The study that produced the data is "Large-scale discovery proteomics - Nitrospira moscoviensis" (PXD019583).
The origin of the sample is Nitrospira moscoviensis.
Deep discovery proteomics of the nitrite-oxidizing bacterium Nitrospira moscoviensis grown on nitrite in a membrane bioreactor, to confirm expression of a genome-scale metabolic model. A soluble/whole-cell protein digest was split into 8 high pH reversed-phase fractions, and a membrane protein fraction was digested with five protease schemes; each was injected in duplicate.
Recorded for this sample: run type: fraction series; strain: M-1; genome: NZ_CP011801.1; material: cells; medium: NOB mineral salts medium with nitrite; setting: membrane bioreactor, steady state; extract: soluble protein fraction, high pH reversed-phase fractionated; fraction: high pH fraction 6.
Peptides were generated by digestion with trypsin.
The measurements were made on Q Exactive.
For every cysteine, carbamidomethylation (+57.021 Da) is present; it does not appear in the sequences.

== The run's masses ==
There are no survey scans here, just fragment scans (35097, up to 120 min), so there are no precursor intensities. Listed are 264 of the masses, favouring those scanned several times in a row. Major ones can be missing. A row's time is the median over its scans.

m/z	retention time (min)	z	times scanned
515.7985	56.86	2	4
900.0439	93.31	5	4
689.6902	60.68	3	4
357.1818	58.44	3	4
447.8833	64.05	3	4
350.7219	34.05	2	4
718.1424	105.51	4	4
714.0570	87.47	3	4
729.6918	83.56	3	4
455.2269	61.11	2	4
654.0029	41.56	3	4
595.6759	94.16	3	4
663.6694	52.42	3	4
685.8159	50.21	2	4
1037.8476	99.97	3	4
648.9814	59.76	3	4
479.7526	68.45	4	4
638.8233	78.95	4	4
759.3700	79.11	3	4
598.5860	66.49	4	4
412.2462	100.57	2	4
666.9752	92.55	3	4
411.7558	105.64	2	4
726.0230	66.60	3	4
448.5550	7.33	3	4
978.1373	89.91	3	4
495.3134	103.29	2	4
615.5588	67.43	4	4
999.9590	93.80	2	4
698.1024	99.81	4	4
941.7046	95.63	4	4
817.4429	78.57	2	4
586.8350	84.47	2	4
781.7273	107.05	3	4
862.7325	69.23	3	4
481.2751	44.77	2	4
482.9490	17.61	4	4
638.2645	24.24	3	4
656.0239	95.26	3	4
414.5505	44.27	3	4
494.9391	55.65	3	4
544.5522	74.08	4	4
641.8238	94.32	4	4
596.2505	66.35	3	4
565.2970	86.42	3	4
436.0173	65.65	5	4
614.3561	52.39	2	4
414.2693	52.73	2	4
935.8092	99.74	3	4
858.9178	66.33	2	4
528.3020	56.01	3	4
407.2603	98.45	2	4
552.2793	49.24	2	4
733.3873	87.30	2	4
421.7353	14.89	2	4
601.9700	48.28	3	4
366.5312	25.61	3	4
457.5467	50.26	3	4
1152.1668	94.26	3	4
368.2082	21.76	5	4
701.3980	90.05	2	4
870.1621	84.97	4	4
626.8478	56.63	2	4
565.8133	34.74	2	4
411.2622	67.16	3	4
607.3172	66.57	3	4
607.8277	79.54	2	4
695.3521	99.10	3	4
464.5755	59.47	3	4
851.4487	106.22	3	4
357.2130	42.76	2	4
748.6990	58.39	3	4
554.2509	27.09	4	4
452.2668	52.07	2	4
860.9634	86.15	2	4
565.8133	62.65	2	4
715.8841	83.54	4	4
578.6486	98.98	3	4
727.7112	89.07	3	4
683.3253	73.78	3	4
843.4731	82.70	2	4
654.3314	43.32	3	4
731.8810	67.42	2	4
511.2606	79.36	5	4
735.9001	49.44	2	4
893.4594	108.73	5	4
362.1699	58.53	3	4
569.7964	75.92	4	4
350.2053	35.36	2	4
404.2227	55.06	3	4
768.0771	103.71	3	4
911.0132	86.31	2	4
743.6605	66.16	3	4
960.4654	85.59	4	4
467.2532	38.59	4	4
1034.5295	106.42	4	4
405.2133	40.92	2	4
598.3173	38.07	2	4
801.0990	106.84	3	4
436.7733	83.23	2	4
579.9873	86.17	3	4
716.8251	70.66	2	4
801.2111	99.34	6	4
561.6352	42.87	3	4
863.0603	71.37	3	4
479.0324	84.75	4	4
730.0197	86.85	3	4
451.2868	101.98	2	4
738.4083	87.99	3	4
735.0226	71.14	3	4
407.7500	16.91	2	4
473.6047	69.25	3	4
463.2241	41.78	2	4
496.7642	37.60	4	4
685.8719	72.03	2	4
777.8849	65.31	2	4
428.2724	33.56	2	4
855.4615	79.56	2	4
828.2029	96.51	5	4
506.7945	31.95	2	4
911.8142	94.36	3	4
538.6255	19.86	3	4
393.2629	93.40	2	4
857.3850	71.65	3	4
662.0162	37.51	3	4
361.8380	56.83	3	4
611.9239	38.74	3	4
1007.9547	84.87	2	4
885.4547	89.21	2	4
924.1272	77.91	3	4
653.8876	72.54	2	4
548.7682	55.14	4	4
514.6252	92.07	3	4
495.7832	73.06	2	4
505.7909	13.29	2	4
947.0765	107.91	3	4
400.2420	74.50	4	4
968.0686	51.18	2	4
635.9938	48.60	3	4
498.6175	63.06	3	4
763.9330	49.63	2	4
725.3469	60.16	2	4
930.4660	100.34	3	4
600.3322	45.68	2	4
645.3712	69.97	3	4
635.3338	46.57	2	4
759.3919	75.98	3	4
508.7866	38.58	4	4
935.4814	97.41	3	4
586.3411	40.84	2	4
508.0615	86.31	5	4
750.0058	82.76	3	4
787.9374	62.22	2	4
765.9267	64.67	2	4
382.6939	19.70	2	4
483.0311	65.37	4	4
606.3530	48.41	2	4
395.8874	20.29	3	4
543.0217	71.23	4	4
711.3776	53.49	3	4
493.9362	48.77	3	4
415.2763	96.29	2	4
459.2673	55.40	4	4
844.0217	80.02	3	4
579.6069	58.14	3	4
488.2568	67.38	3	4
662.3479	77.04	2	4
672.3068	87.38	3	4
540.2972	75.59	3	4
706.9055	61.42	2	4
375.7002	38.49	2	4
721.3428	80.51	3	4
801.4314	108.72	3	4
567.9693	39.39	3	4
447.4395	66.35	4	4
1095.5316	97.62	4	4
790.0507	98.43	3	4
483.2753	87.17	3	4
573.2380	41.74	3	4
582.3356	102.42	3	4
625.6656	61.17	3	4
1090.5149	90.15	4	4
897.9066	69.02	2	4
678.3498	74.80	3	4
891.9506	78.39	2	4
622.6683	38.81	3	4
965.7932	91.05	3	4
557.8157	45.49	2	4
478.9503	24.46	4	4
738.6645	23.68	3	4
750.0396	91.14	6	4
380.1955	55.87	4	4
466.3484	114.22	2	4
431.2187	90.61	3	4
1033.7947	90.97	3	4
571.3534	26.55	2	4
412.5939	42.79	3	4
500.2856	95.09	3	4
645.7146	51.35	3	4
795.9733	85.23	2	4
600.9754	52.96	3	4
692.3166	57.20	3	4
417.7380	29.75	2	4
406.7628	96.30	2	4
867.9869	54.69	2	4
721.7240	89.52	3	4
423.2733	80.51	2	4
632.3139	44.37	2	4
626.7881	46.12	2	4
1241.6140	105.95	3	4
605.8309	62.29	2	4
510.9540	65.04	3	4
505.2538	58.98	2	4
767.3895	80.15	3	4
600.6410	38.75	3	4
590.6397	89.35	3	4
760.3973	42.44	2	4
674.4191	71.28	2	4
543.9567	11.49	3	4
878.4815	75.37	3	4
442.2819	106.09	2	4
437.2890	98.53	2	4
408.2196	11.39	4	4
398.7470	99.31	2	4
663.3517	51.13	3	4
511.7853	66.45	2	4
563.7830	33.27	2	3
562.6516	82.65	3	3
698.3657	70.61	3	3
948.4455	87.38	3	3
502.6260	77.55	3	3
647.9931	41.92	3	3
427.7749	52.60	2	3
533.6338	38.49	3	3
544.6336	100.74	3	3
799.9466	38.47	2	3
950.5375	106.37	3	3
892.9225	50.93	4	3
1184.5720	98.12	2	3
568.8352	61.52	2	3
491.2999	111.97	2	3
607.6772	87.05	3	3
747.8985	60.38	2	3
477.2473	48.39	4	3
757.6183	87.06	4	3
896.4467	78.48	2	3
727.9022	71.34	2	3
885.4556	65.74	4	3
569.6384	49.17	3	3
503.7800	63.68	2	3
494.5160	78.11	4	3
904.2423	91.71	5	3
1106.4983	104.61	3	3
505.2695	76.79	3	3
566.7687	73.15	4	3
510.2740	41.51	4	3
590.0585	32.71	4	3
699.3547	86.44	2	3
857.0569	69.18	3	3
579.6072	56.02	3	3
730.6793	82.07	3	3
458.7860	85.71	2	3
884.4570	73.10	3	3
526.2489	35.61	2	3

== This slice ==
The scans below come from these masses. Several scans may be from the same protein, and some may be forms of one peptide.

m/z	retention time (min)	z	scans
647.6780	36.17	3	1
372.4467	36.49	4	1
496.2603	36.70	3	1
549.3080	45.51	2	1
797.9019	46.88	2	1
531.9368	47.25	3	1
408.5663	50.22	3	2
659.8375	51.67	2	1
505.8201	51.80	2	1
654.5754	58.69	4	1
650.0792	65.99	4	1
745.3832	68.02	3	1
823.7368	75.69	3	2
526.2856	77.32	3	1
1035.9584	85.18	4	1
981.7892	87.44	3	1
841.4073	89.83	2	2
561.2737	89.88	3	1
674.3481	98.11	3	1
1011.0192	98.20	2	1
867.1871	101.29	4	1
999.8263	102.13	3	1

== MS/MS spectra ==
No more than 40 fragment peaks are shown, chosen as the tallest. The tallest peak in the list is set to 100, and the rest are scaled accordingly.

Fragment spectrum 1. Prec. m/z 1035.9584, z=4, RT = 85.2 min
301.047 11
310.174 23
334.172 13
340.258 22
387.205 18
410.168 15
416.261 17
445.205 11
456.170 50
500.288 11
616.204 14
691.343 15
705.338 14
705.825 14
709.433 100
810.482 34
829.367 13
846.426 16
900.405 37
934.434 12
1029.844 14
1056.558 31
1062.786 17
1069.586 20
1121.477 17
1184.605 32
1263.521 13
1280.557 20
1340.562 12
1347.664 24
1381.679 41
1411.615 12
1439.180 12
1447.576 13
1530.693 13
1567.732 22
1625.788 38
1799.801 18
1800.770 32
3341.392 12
Top hit: LLLCPENDPHSCALYYYTEPGDHIGFHYDTSYYK with an M+2 precursor, probability 55% or other, probability 45%
Explained peaks:
ion	m/z
y2	310.174
y10	1280.557
y12	1530.693
y15	1799.801
y15++	900.405
b3	340.258
b4	500.288
y10-NH3	1263.521

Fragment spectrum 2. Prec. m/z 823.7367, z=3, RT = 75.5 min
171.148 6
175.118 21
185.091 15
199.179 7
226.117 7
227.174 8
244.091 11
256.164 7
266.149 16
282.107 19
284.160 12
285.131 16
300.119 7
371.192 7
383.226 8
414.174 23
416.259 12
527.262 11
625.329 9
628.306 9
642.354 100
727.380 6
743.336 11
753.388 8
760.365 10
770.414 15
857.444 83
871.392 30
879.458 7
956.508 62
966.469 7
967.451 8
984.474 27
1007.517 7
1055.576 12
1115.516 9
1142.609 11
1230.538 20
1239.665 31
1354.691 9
Top hit: FHELTDQLMDPSVVSQPEQLR, probability 99%
Explained peaks:
ion	m/z
y1	175.118
y3	416.259
y5	642.354
y6	770.414
y7	857.444
y8	956.508
y9	1055.576
y10	1142.609
y11	1239.665
y12	1354.691
b2	285.131
b3	414.174
b4	527.262
b5	628.306
b6	743.336
b7	871.392
b8	984.474
b9	1115.516
b10	1230.538
y5-NH3	625.329
y6-NH3	753.388
b8-H2O	966.469
b8-NH3	967.451
int PS	185.091
int QP	226.117
int DQ	244.091
int PSV-H2O	266.149
int DPS-H2O	282.107
int PSV	284.160
int DPS	300.119
int EQL	371.192
int PSVV	383.226

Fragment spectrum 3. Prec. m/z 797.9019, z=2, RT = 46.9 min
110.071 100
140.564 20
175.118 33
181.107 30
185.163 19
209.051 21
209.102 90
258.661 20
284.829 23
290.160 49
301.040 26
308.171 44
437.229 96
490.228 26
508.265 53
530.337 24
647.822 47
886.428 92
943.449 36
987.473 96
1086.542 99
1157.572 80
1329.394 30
Top hit: LWHAVTPLGEGEER with an M+1 precursor, probability 99%
Explained peaks:
ion	m/z
y1	175.118
y4	490.228
y8	886.428
y9	987.473
y10	1086.542
y11	1157.572
y12++	647.822
b3	437.229
b4	508.265
int HA-CO	181.107
int HA	209.102
int HAV	308.171
Imm-H	110.071

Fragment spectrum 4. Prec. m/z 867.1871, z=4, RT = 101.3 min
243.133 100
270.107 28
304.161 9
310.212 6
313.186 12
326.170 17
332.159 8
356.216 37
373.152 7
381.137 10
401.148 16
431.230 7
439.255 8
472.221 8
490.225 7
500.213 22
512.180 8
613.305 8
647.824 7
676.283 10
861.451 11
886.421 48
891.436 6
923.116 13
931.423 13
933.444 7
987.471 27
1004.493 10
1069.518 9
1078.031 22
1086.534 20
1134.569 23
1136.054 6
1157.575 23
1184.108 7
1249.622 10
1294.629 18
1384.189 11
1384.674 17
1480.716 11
Top hit: LELITEPGDMVIFNGDKLWHAVTPLGEGEER, probability 99%
Explained peaks:
ion	m/z
y2	304.161
y4	490.225
y6	676.283
y8	886.421
y9	987.471
y10	1086.534
y11	1157.575
y12	1294.629
y12++	647.824
y13	1480.716
y15++	861.451
y18++	1004.493
y19++	1078.031
y20++	1134.569
y21++	1184.108
y22++	1249.622
y25++	1384.189
y25+++	923.116
b2	243.133
b3	356.216
y4-H2O	472.221
y10-NH3	1069.518
int PGD	270.107
int PGDM	401.148
int PGDMV	500.213

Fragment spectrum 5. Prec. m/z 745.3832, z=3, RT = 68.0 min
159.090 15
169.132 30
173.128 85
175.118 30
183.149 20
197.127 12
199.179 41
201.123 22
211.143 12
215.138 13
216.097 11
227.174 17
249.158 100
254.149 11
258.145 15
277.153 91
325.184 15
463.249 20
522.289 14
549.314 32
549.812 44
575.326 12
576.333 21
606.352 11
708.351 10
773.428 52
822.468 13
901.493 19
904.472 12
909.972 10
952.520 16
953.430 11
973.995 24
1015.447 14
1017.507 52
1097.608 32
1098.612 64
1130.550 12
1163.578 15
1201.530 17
Top hit: SLSGAVNRPGVYEMPMGVTIR, probability 90%
Explained peaks:
ion	m/z
y1	175.118
y7	773.428
y8	904.472
y16++	909.972
y19++	1017.507
b2	201.123
b19++	973.995
a2	173.128
int SGA	216.097
int PGV	254.149
int LSG	258.145

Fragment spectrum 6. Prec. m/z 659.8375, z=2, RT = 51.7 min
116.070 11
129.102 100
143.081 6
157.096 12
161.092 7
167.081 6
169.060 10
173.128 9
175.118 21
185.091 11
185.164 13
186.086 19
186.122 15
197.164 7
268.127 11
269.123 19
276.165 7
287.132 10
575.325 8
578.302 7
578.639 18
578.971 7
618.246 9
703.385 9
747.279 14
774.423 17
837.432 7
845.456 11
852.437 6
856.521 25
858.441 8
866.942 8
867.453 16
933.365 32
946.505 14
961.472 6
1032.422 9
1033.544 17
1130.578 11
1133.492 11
Top hit: STPSTAAQWLTR, probability 99%
Explained peaks:
ion	m/z
y1	175.118
y2	276.165
y4	575.325
y5	703.385
y6	774.423
y7	845.456
y8	946.505
y9	1033.544
y10	1130.578
b3-H2O	268.127
a2	161.092

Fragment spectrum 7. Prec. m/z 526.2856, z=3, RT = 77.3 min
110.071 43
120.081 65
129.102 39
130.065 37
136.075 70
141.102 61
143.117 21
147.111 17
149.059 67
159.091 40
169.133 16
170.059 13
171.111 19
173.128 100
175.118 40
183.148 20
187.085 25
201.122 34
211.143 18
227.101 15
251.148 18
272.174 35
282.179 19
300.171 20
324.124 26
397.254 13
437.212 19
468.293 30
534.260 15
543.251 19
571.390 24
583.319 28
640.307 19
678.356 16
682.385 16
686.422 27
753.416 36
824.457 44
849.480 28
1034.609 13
Top hit: LWQDPLAAVDAHLK, probability 99%
Explained peaks:
ion	m/z
y1	147.111
y3	397.254
y4	468.293
y5	583.319
y6	682.385
y7	753.416
y8	824.457
y10	1034.609
b2	300.171
b4	543.251
b5	640.307
y1-H2O	129.102
a2	272.174
int PLA	282.179
int DAHL	437.212
Imm-H	110.071
Imm-W	159.091

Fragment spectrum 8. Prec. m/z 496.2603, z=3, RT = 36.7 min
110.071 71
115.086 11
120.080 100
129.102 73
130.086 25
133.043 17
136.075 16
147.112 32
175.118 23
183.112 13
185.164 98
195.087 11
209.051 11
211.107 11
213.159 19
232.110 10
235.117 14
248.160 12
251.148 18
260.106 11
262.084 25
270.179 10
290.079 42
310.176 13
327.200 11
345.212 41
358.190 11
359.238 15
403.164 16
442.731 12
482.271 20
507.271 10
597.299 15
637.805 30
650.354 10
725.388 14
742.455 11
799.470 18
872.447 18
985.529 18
Top hit: LVCELFKDHPTK, probability 99%
Explained peaks:
ion	m/z
y1	147.112
y2	248.160
y3	345.212
y4	482.271
y5	597.299
y6	725.388
y7	872.447
y8	985.529
y10++	637.805
b2	213.159
y1-H2O	129.102
y1-NH3	130.086
y3-H2O	327.200
a2	185.164
int VC-CO	232.110
int HP	235.117
int VC	260.106
int CE-CO	262.084
int CE	290.079
int CEL	403.164
Imm-H	110.071
Imm-F	120.080
Imm-C(cam)	133.043

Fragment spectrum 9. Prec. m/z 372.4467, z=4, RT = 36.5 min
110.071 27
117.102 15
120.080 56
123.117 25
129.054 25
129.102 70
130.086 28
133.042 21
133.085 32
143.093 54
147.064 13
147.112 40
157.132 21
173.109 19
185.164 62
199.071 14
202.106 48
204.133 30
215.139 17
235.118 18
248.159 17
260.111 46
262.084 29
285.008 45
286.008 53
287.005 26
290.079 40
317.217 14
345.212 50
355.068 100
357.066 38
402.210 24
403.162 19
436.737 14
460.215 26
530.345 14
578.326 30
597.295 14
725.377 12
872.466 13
The same neutral mass as scan 8, at another charge and at about the same time. Shared peaks include that scan's y1, y2, y3, y5 and y7.
Top hit: LVCELFKDHPTK, probability 90%
Explained peaks:
ion	m/z
y1	147.112
y2	248.159
y3	345.212
y3++	173.109
y5	597.295
y7	872.466
y7++	436.737
y1-H2O	129.102
y1-NH3	130.086
a2	185.164
int CEL	403.162
Imm-H	110.071
Imm-F	120.080
Imm-C(cam)	133.042

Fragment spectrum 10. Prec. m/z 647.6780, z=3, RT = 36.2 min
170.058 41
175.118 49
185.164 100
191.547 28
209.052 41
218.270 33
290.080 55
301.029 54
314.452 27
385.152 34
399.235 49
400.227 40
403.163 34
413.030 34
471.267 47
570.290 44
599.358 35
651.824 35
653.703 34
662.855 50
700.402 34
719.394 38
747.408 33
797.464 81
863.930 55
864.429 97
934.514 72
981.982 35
Top hit: LVCELFKDHPTKAPQR with an M+2 precursor, probability 99%
Explained peaks:
ion	m/z
y1	175.118
y3	400.227
y4	471.267
y5	599.358
y6	700.402
y7	797.464
y7++	399.235
y8	934.514
y11++	662.855
y12++	719.394
y14++	863.930
a2	185.164
int CE	290.080
int CEL-H2O	385.152
int CEL	403.163
y14++ 13C	864.429

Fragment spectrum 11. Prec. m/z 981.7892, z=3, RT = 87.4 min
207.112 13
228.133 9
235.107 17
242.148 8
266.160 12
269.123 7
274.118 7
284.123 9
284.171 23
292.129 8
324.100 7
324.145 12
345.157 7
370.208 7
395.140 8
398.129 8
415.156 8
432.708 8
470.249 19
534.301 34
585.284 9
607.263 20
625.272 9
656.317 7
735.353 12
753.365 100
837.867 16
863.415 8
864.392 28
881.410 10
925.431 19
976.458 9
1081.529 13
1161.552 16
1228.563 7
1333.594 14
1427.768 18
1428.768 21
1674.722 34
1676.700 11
Top hit: YAVGAALGAACYVPEDGDHVGYVMWNR with an M+2 precursor, probability 60% or other, probability 40%
Explained peaks:
ion	m/z
y7	925.431
y9	1161.552
y11	1333.594
y14	1674.722
y14++	837.867
b2	235.107
a2	207.112
int AVG	228.133
int ALG	242.148

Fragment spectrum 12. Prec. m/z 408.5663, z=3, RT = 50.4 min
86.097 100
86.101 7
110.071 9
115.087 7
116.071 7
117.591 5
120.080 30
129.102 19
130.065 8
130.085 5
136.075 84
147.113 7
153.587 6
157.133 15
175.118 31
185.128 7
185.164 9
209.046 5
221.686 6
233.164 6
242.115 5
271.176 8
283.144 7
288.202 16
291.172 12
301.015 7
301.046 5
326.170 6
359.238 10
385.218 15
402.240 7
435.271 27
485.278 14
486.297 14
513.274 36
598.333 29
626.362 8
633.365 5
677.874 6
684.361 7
Top hit: LRDQIYFLR, probability 99%
Explained peaks:
ion	m/z
y1	175.118
y2	288.202
y3	435.271
y4	598.333
b3	385.218
b4	513.274
b5	626.362
y2-NH3	271.176
a4	485.278
Imm-L/I	86.097
Imm-F	120.080
Imm-Y	136.075

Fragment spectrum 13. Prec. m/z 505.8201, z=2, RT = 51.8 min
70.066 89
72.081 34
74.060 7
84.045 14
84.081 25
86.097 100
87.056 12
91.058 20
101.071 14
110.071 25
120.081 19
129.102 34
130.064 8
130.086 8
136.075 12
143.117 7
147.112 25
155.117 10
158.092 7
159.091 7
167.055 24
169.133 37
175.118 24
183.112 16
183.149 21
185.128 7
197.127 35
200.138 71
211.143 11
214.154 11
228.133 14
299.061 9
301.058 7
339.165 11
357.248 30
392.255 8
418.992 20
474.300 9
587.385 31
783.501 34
Top hit: NLPVLVVTR, probability 99%
Explained peaks:
ion	m/z
y1	175.118
y4	474.300
y5	587.385
y7	783.501
y7++	392.255
b2	228.133
y1-NH3	158.092
a1	87.056
a2	200.138
int PV-CO	169.133
int LP-CO	183.149
int PV	197.127
int LP	211.143
Imm-P	70.066
Imm-V	72.081
Imm-T	74.060
Imm-L/I	86.097

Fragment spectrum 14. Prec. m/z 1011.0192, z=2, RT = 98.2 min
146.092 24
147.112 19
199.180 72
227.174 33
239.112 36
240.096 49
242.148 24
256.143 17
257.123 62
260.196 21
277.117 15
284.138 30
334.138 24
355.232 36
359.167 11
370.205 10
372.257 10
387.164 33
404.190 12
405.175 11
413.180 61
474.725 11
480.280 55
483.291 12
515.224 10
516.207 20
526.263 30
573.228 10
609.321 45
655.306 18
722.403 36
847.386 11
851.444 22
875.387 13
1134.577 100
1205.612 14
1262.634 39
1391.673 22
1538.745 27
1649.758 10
Top hit: LIQQFEGAPWEIEGYLK, probability 99%
Explained peaks:
ion	m/z
y1	147.112
y2	260.196
y4	480.280
y5	609.321
y6	722.403
y7	851.444
y9	1134.577
y10	1205.612
y11	1262.634
y12	1391.673
y13	1538.745
b2	227.174
b3	355.232
b4	483.291
a2	199.180
int IQ	242.148
int PW-CO	256.143
int QQ	257.123
int FE	277.117
int PW	284.138
int FEG	334.138
int IQQ	370.205
int QFE-H2O	387.164
int QQF	404.190
int QFE	405.175
int PWE	413.180
int PWEI	526.263
int PWEIE	655.306

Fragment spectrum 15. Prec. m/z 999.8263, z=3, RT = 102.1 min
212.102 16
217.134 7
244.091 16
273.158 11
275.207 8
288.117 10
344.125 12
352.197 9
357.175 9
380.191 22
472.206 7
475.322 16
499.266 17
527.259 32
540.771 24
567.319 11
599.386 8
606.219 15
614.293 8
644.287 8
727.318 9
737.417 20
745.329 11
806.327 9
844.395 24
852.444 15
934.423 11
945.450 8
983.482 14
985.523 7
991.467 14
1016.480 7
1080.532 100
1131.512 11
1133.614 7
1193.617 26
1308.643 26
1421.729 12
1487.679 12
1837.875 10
Top hit: AVFPGGPAFSMVTADQLDLPMDFDSLKK, probability 90%
Explained peaks:
ion	m/z
y2	275.207
y4	475.322
y6	737.417
y7	852.444
y8	983.482
y9	1080.532
y9++	540.771
y10	1193.617
y11	1308.643
y12	1421.729
int PGG	212.102
int DQ	244.091
int TAD	288.117
int PMD	344.125
int DQL	357.175
int PGGPA	380.191
int PGGPAF	527.259
int PMDFD	606.219

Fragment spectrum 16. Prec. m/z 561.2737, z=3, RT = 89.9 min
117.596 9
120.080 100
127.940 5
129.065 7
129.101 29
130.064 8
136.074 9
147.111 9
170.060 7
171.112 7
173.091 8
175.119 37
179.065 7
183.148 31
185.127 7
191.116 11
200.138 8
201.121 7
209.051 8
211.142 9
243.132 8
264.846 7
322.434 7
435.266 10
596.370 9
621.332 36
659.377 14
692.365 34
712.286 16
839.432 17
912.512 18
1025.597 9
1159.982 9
Top hit: AGTGGDEAALFAGELFR, probability 90%
Explained peaks:
ion	m/z
y1	175.119
y3	435.266
y5	621.332
y6	692.365
y7	839.432
b2	129.065
b9-H2O	712.286
int AL	185.127
int EL	243.132
Imm-F	120.080

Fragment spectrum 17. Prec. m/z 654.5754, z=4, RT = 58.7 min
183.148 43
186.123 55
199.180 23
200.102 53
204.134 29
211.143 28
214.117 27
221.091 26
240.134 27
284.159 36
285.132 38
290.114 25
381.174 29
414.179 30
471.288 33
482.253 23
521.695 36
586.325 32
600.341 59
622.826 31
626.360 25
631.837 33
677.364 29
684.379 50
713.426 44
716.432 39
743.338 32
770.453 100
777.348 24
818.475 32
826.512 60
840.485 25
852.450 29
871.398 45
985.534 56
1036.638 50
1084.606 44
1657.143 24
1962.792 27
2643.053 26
Top hit: FHELTDQLM(+15.99)DPSVVSQPEQLRK with an M+2 precursor, probability 90%
Explained peaks:
ion	m/z
y6	770.453
y8	985.534
y9	1084.606
y12++	684.379
b2	285.132
b3	414.179
b6	743.338
b7	871.398
int PSV	284.159

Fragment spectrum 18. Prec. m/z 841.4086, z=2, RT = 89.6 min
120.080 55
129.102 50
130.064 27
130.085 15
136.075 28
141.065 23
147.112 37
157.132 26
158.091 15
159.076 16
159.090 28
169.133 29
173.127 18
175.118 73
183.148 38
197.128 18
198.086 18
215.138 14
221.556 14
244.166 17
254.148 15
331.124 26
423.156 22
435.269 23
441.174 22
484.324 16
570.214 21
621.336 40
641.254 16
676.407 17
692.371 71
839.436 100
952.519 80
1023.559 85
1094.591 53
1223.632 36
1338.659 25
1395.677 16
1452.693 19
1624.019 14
Same neutral mass as scan 16, in a different charge state and at about the same time. The peaks in common include scan 16's y1, y3, y5, y6 and y7.
Top hit: AGTGGDEAALFAGELFR, probability 99%
Explained peaks:
ion	m/z
y1	175.118
y3	435.269
y5	621.336
y6	692.371
y7	839.436
y8	952.519
y9	1023.559
y10	1094.591
y11	1223.632
y12	1338.659
y13	1395.677
y14	1452.693
y1-NH3	158.091
b6-H2O	441.174
b7-H2O	570.214
b8-H2O	641.254
int GT-H2O	141.065
int GT	159.076
int TGGD	331.124
Imm-F	120.080

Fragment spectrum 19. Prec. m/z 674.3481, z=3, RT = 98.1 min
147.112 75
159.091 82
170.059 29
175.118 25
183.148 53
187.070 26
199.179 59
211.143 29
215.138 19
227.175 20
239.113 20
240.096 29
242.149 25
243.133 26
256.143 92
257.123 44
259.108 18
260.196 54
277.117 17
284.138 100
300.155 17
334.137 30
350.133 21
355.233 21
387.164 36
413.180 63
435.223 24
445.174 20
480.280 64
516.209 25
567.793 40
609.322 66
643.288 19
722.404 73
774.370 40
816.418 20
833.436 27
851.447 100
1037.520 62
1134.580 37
The same neutral mass as scan 14, at another charge and at about the same time. Shared peaks include scan 14's b3, y1, y2, y4, y5, y6, y7 and y9.
Top hit: LIQQFEGAPWEIEGYLK, probability 99%
Explained peaks:
ion	m/z
y1	147.112
y2	260.196
y4	480.280
y5	609.322
y6	722.404
y7	851.447
y8	1037.520
y9	1134.580
y9++	567.793
b2	227.175
b3	355.233
b7	816.418
y7-H2O	833.436
a2	199.179
int EG	187.070
int EI-CO	215.138
int IQ	242.149
int EI	243.133
int PW-CO	256.143
int QQ	257.123
int FE-H2O	259.108
int FE	277.117
int PW	284.138
int IEG	300.155
int FEG	334.137
int EGY	350.133
int PWE	413.180
Imm-W	159.091

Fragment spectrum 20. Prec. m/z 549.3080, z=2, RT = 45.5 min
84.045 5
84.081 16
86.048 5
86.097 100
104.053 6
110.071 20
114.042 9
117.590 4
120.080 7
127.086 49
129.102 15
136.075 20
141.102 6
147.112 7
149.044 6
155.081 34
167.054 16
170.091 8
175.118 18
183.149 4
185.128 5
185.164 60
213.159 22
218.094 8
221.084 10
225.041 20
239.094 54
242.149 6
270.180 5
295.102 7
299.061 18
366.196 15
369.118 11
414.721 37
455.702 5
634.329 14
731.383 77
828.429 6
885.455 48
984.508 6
Top hit: IVGPPGSAMLR, probability 99%
Explained peaks:
ion	m/z
y1	175.118
y6	634.329
y7	731.383
y7++	366.196
y8	828.429
y8++	414.721
y9	885.455
b2	213.159
b3	270.180
a2	185.164
int GP-CO	127.086
int GP	155.081
Imm-L/I	86.097
Imm-M	104.053

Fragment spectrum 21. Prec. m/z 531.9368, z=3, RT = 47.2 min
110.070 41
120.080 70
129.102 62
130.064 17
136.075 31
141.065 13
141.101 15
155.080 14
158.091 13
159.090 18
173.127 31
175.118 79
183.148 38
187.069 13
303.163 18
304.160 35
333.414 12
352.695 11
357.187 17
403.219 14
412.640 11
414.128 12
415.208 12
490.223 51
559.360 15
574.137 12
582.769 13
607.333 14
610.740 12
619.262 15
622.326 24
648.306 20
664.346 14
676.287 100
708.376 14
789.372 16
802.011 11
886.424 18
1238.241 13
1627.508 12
Against scan 4, the neutral mass is about 1871.93 Da lighter. Shared peaks include that scan's y2, y4, y6 and y8.
Top hit: LWHAVTPLGEGEER, probability 99%
Explained peaks:
ion	m/z
y1	175.118
y2	304.160
y4	490.223
y5	619.262
y6	676.287
y7	789.372
y8	886.424
b5	607.333
b6	708.376
b7++	403.219
y1-NH3	158.091
int GE	187.069
Imm-H	110.070
Imm-W	159.090

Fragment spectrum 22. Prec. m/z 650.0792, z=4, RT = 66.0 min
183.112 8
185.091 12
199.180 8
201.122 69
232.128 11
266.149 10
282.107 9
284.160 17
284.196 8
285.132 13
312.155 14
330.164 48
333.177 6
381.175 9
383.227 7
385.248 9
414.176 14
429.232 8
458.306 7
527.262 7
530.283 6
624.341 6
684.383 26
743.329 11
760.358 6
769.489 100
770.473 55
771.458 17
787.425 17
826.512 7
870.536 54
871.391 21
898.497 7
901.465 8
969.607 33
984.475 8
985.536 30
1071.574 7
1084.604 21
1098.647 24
Against scan 2, this peptide measures about 128.10 Da heavier. Shared peaks include that scan's b2, b3, b4, b6, b7 and b8. Moved by the same mass: scan 2's y6 to 898.497 (y7 here), y7 to 985.536 (y8 here), y8 to 1084.604 (y9 here).
Top hit: FHELTDQLMDPSVVSQPEQLRK, probability 90%
Explained peaks:
ion	m/z
y7	898.497
y8	985.536
y9	1084.604
y12++	684.383
b2	285.132
b3	414.176
b4	527.262
b6	743.329
b7	871.391
b8	984.475
int PSV-H2O	266.149
int PSV	284.160
int LTD-H2O	312.155
int LTD	330.164
int PSVV	383.227
int PEQLR	624.341
Another precursor seems to contribute: ILGLNPTTLEAR (2+), giving b3 284.196, y7 787.425, y8 901.465, y10 1071.574

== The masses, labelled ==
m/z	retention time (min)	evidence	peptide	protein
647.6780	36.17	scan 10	LVCELFKDHPTKAPQR with an M+2 precursor	Putative 2-oxoglutarate-Fe(II) oxygenase superfamily (A0A0K2G7K3)
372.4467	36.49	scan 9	LVCELFKDHPTK	Putative 2-oxoglutarate-Fe(II) oxygenase superfamily (A0A0K2G7K3)
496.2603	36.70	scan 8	LVCELFKDHPTK	Putative 2-oxoglutarate-Fe(II) oxygenase superfamily (A0A0K2G7K3)
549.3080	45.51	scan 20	IVGPPGSAMLR	Uncharacterized protein (A0A0K2G8Z6)
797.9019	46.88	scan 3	LWHAVTPLGEGEER with an M+1 precursor	Putative 2-oxoglutarate-Fe(II) oxygenase superfamily (A0A0K2G7K3)
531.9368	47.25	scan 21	LWHAVTPLGEGEER	Putative 2-oxoglutarate-Fe(II) oxygenase superfamily (A0A0K2G7K3)
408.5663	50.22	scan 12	LRDQIYFLR	Uncharacterized protein (A0A0K2G8Z6)
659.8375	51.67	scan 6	STPSTAAQWLTR	Uncharacterized protein (A0A0K2G8Z6)
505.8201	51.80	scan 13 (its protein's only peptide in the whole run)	NLPVLVVTR	Sigma54 dependent transcriptional regulator (A0A0K2GHV0) (rests on one peptide)
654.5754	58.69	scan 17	FHELTDQLM(+15.99)DPSVVSQPEQLRK with an M+2 precursor	prfA
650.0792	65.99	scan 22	FHELTDQLMDPSVVSQPEQLRK	prfA
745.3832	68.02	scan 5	SLSGAVNRPGVYEMPMGVTIR	nuoF
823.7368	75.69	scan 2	FHELTDQLMDPSVVSQPEQLR	prfA
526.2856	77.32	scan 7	LWQDPLAAVDAHLK	Uncharacterized protein (A0A0K2G8Z6)
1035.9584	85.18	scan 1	LLLCPENDPHSCALYYYTEPGDHIGFHYDTSYYK with an M+2 precursor (uncertain)	Putative 2-oxoglutarate-Fe(II) oxygenase superfamily (A0A0K2G7K3), if the peptide is right
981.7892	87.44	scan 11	YAVGAALGAACYVPEDGDHVGYVMWNR with an M+2 precursor (uncertain)	Uncharacterized protein (A0A0K2G8Z6), if the peptide is right
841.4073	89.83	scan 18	AGTGGDEAALFAGELFR	prfA
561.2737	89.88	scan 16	AGTGGDEAALFAGELFR	prfA
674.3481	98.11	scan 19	LIQQFEGAPWEIEGYLK	nuoF
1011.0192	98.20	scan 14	LIQQFEGAPWEIEGYLK	nuoF
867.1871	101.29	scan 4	LELITEPGDMVIFNGDKLWHAVTPLGEGEER	Putative 2-oxoglutarate-Fe(II) oxygenase superfamily (A0A0K2G7K3)
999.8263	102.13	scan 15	AVFPGGPAFSMVTADQLDLPMDFDSLKK	nuoF

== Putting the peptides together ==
- Scans 2, 16, 17, 18 and 22: 3 peptides of Peptide chain release factor 1 (prfA, A0A0K2G8F6). These scans cover residues 16-37 and 121-137 of its 359 residues.
- Scans 3, 4, 8, 9, 10 and 21: 4 peptides of Putative 2-oxoglutarate-Fe(II) oxygenase superfamily (NITMOv2_0492, A0A0K2G7K3). These scans cover residues 161-207 of its 252 residues. Scan 1 may belong here too.
- Scans 5, 14, 15 and 19: 3 peptides of NADH-quinone oxidoreductase, subunit F (nuoF, A0A0K2GHL7). These scans cover residues 9-25, 245-265 and 283-310 of its 430 residues.
- Scans 6, 7, 12 and 20: 4 peptides of Uncharacterized protein (NITMOv2_1004, A0A0K2G8Z6). These scans cover residues 58-71, 237-247, 759-770 and 977-985 of its 1050 residues. Scan 11 may belong here too.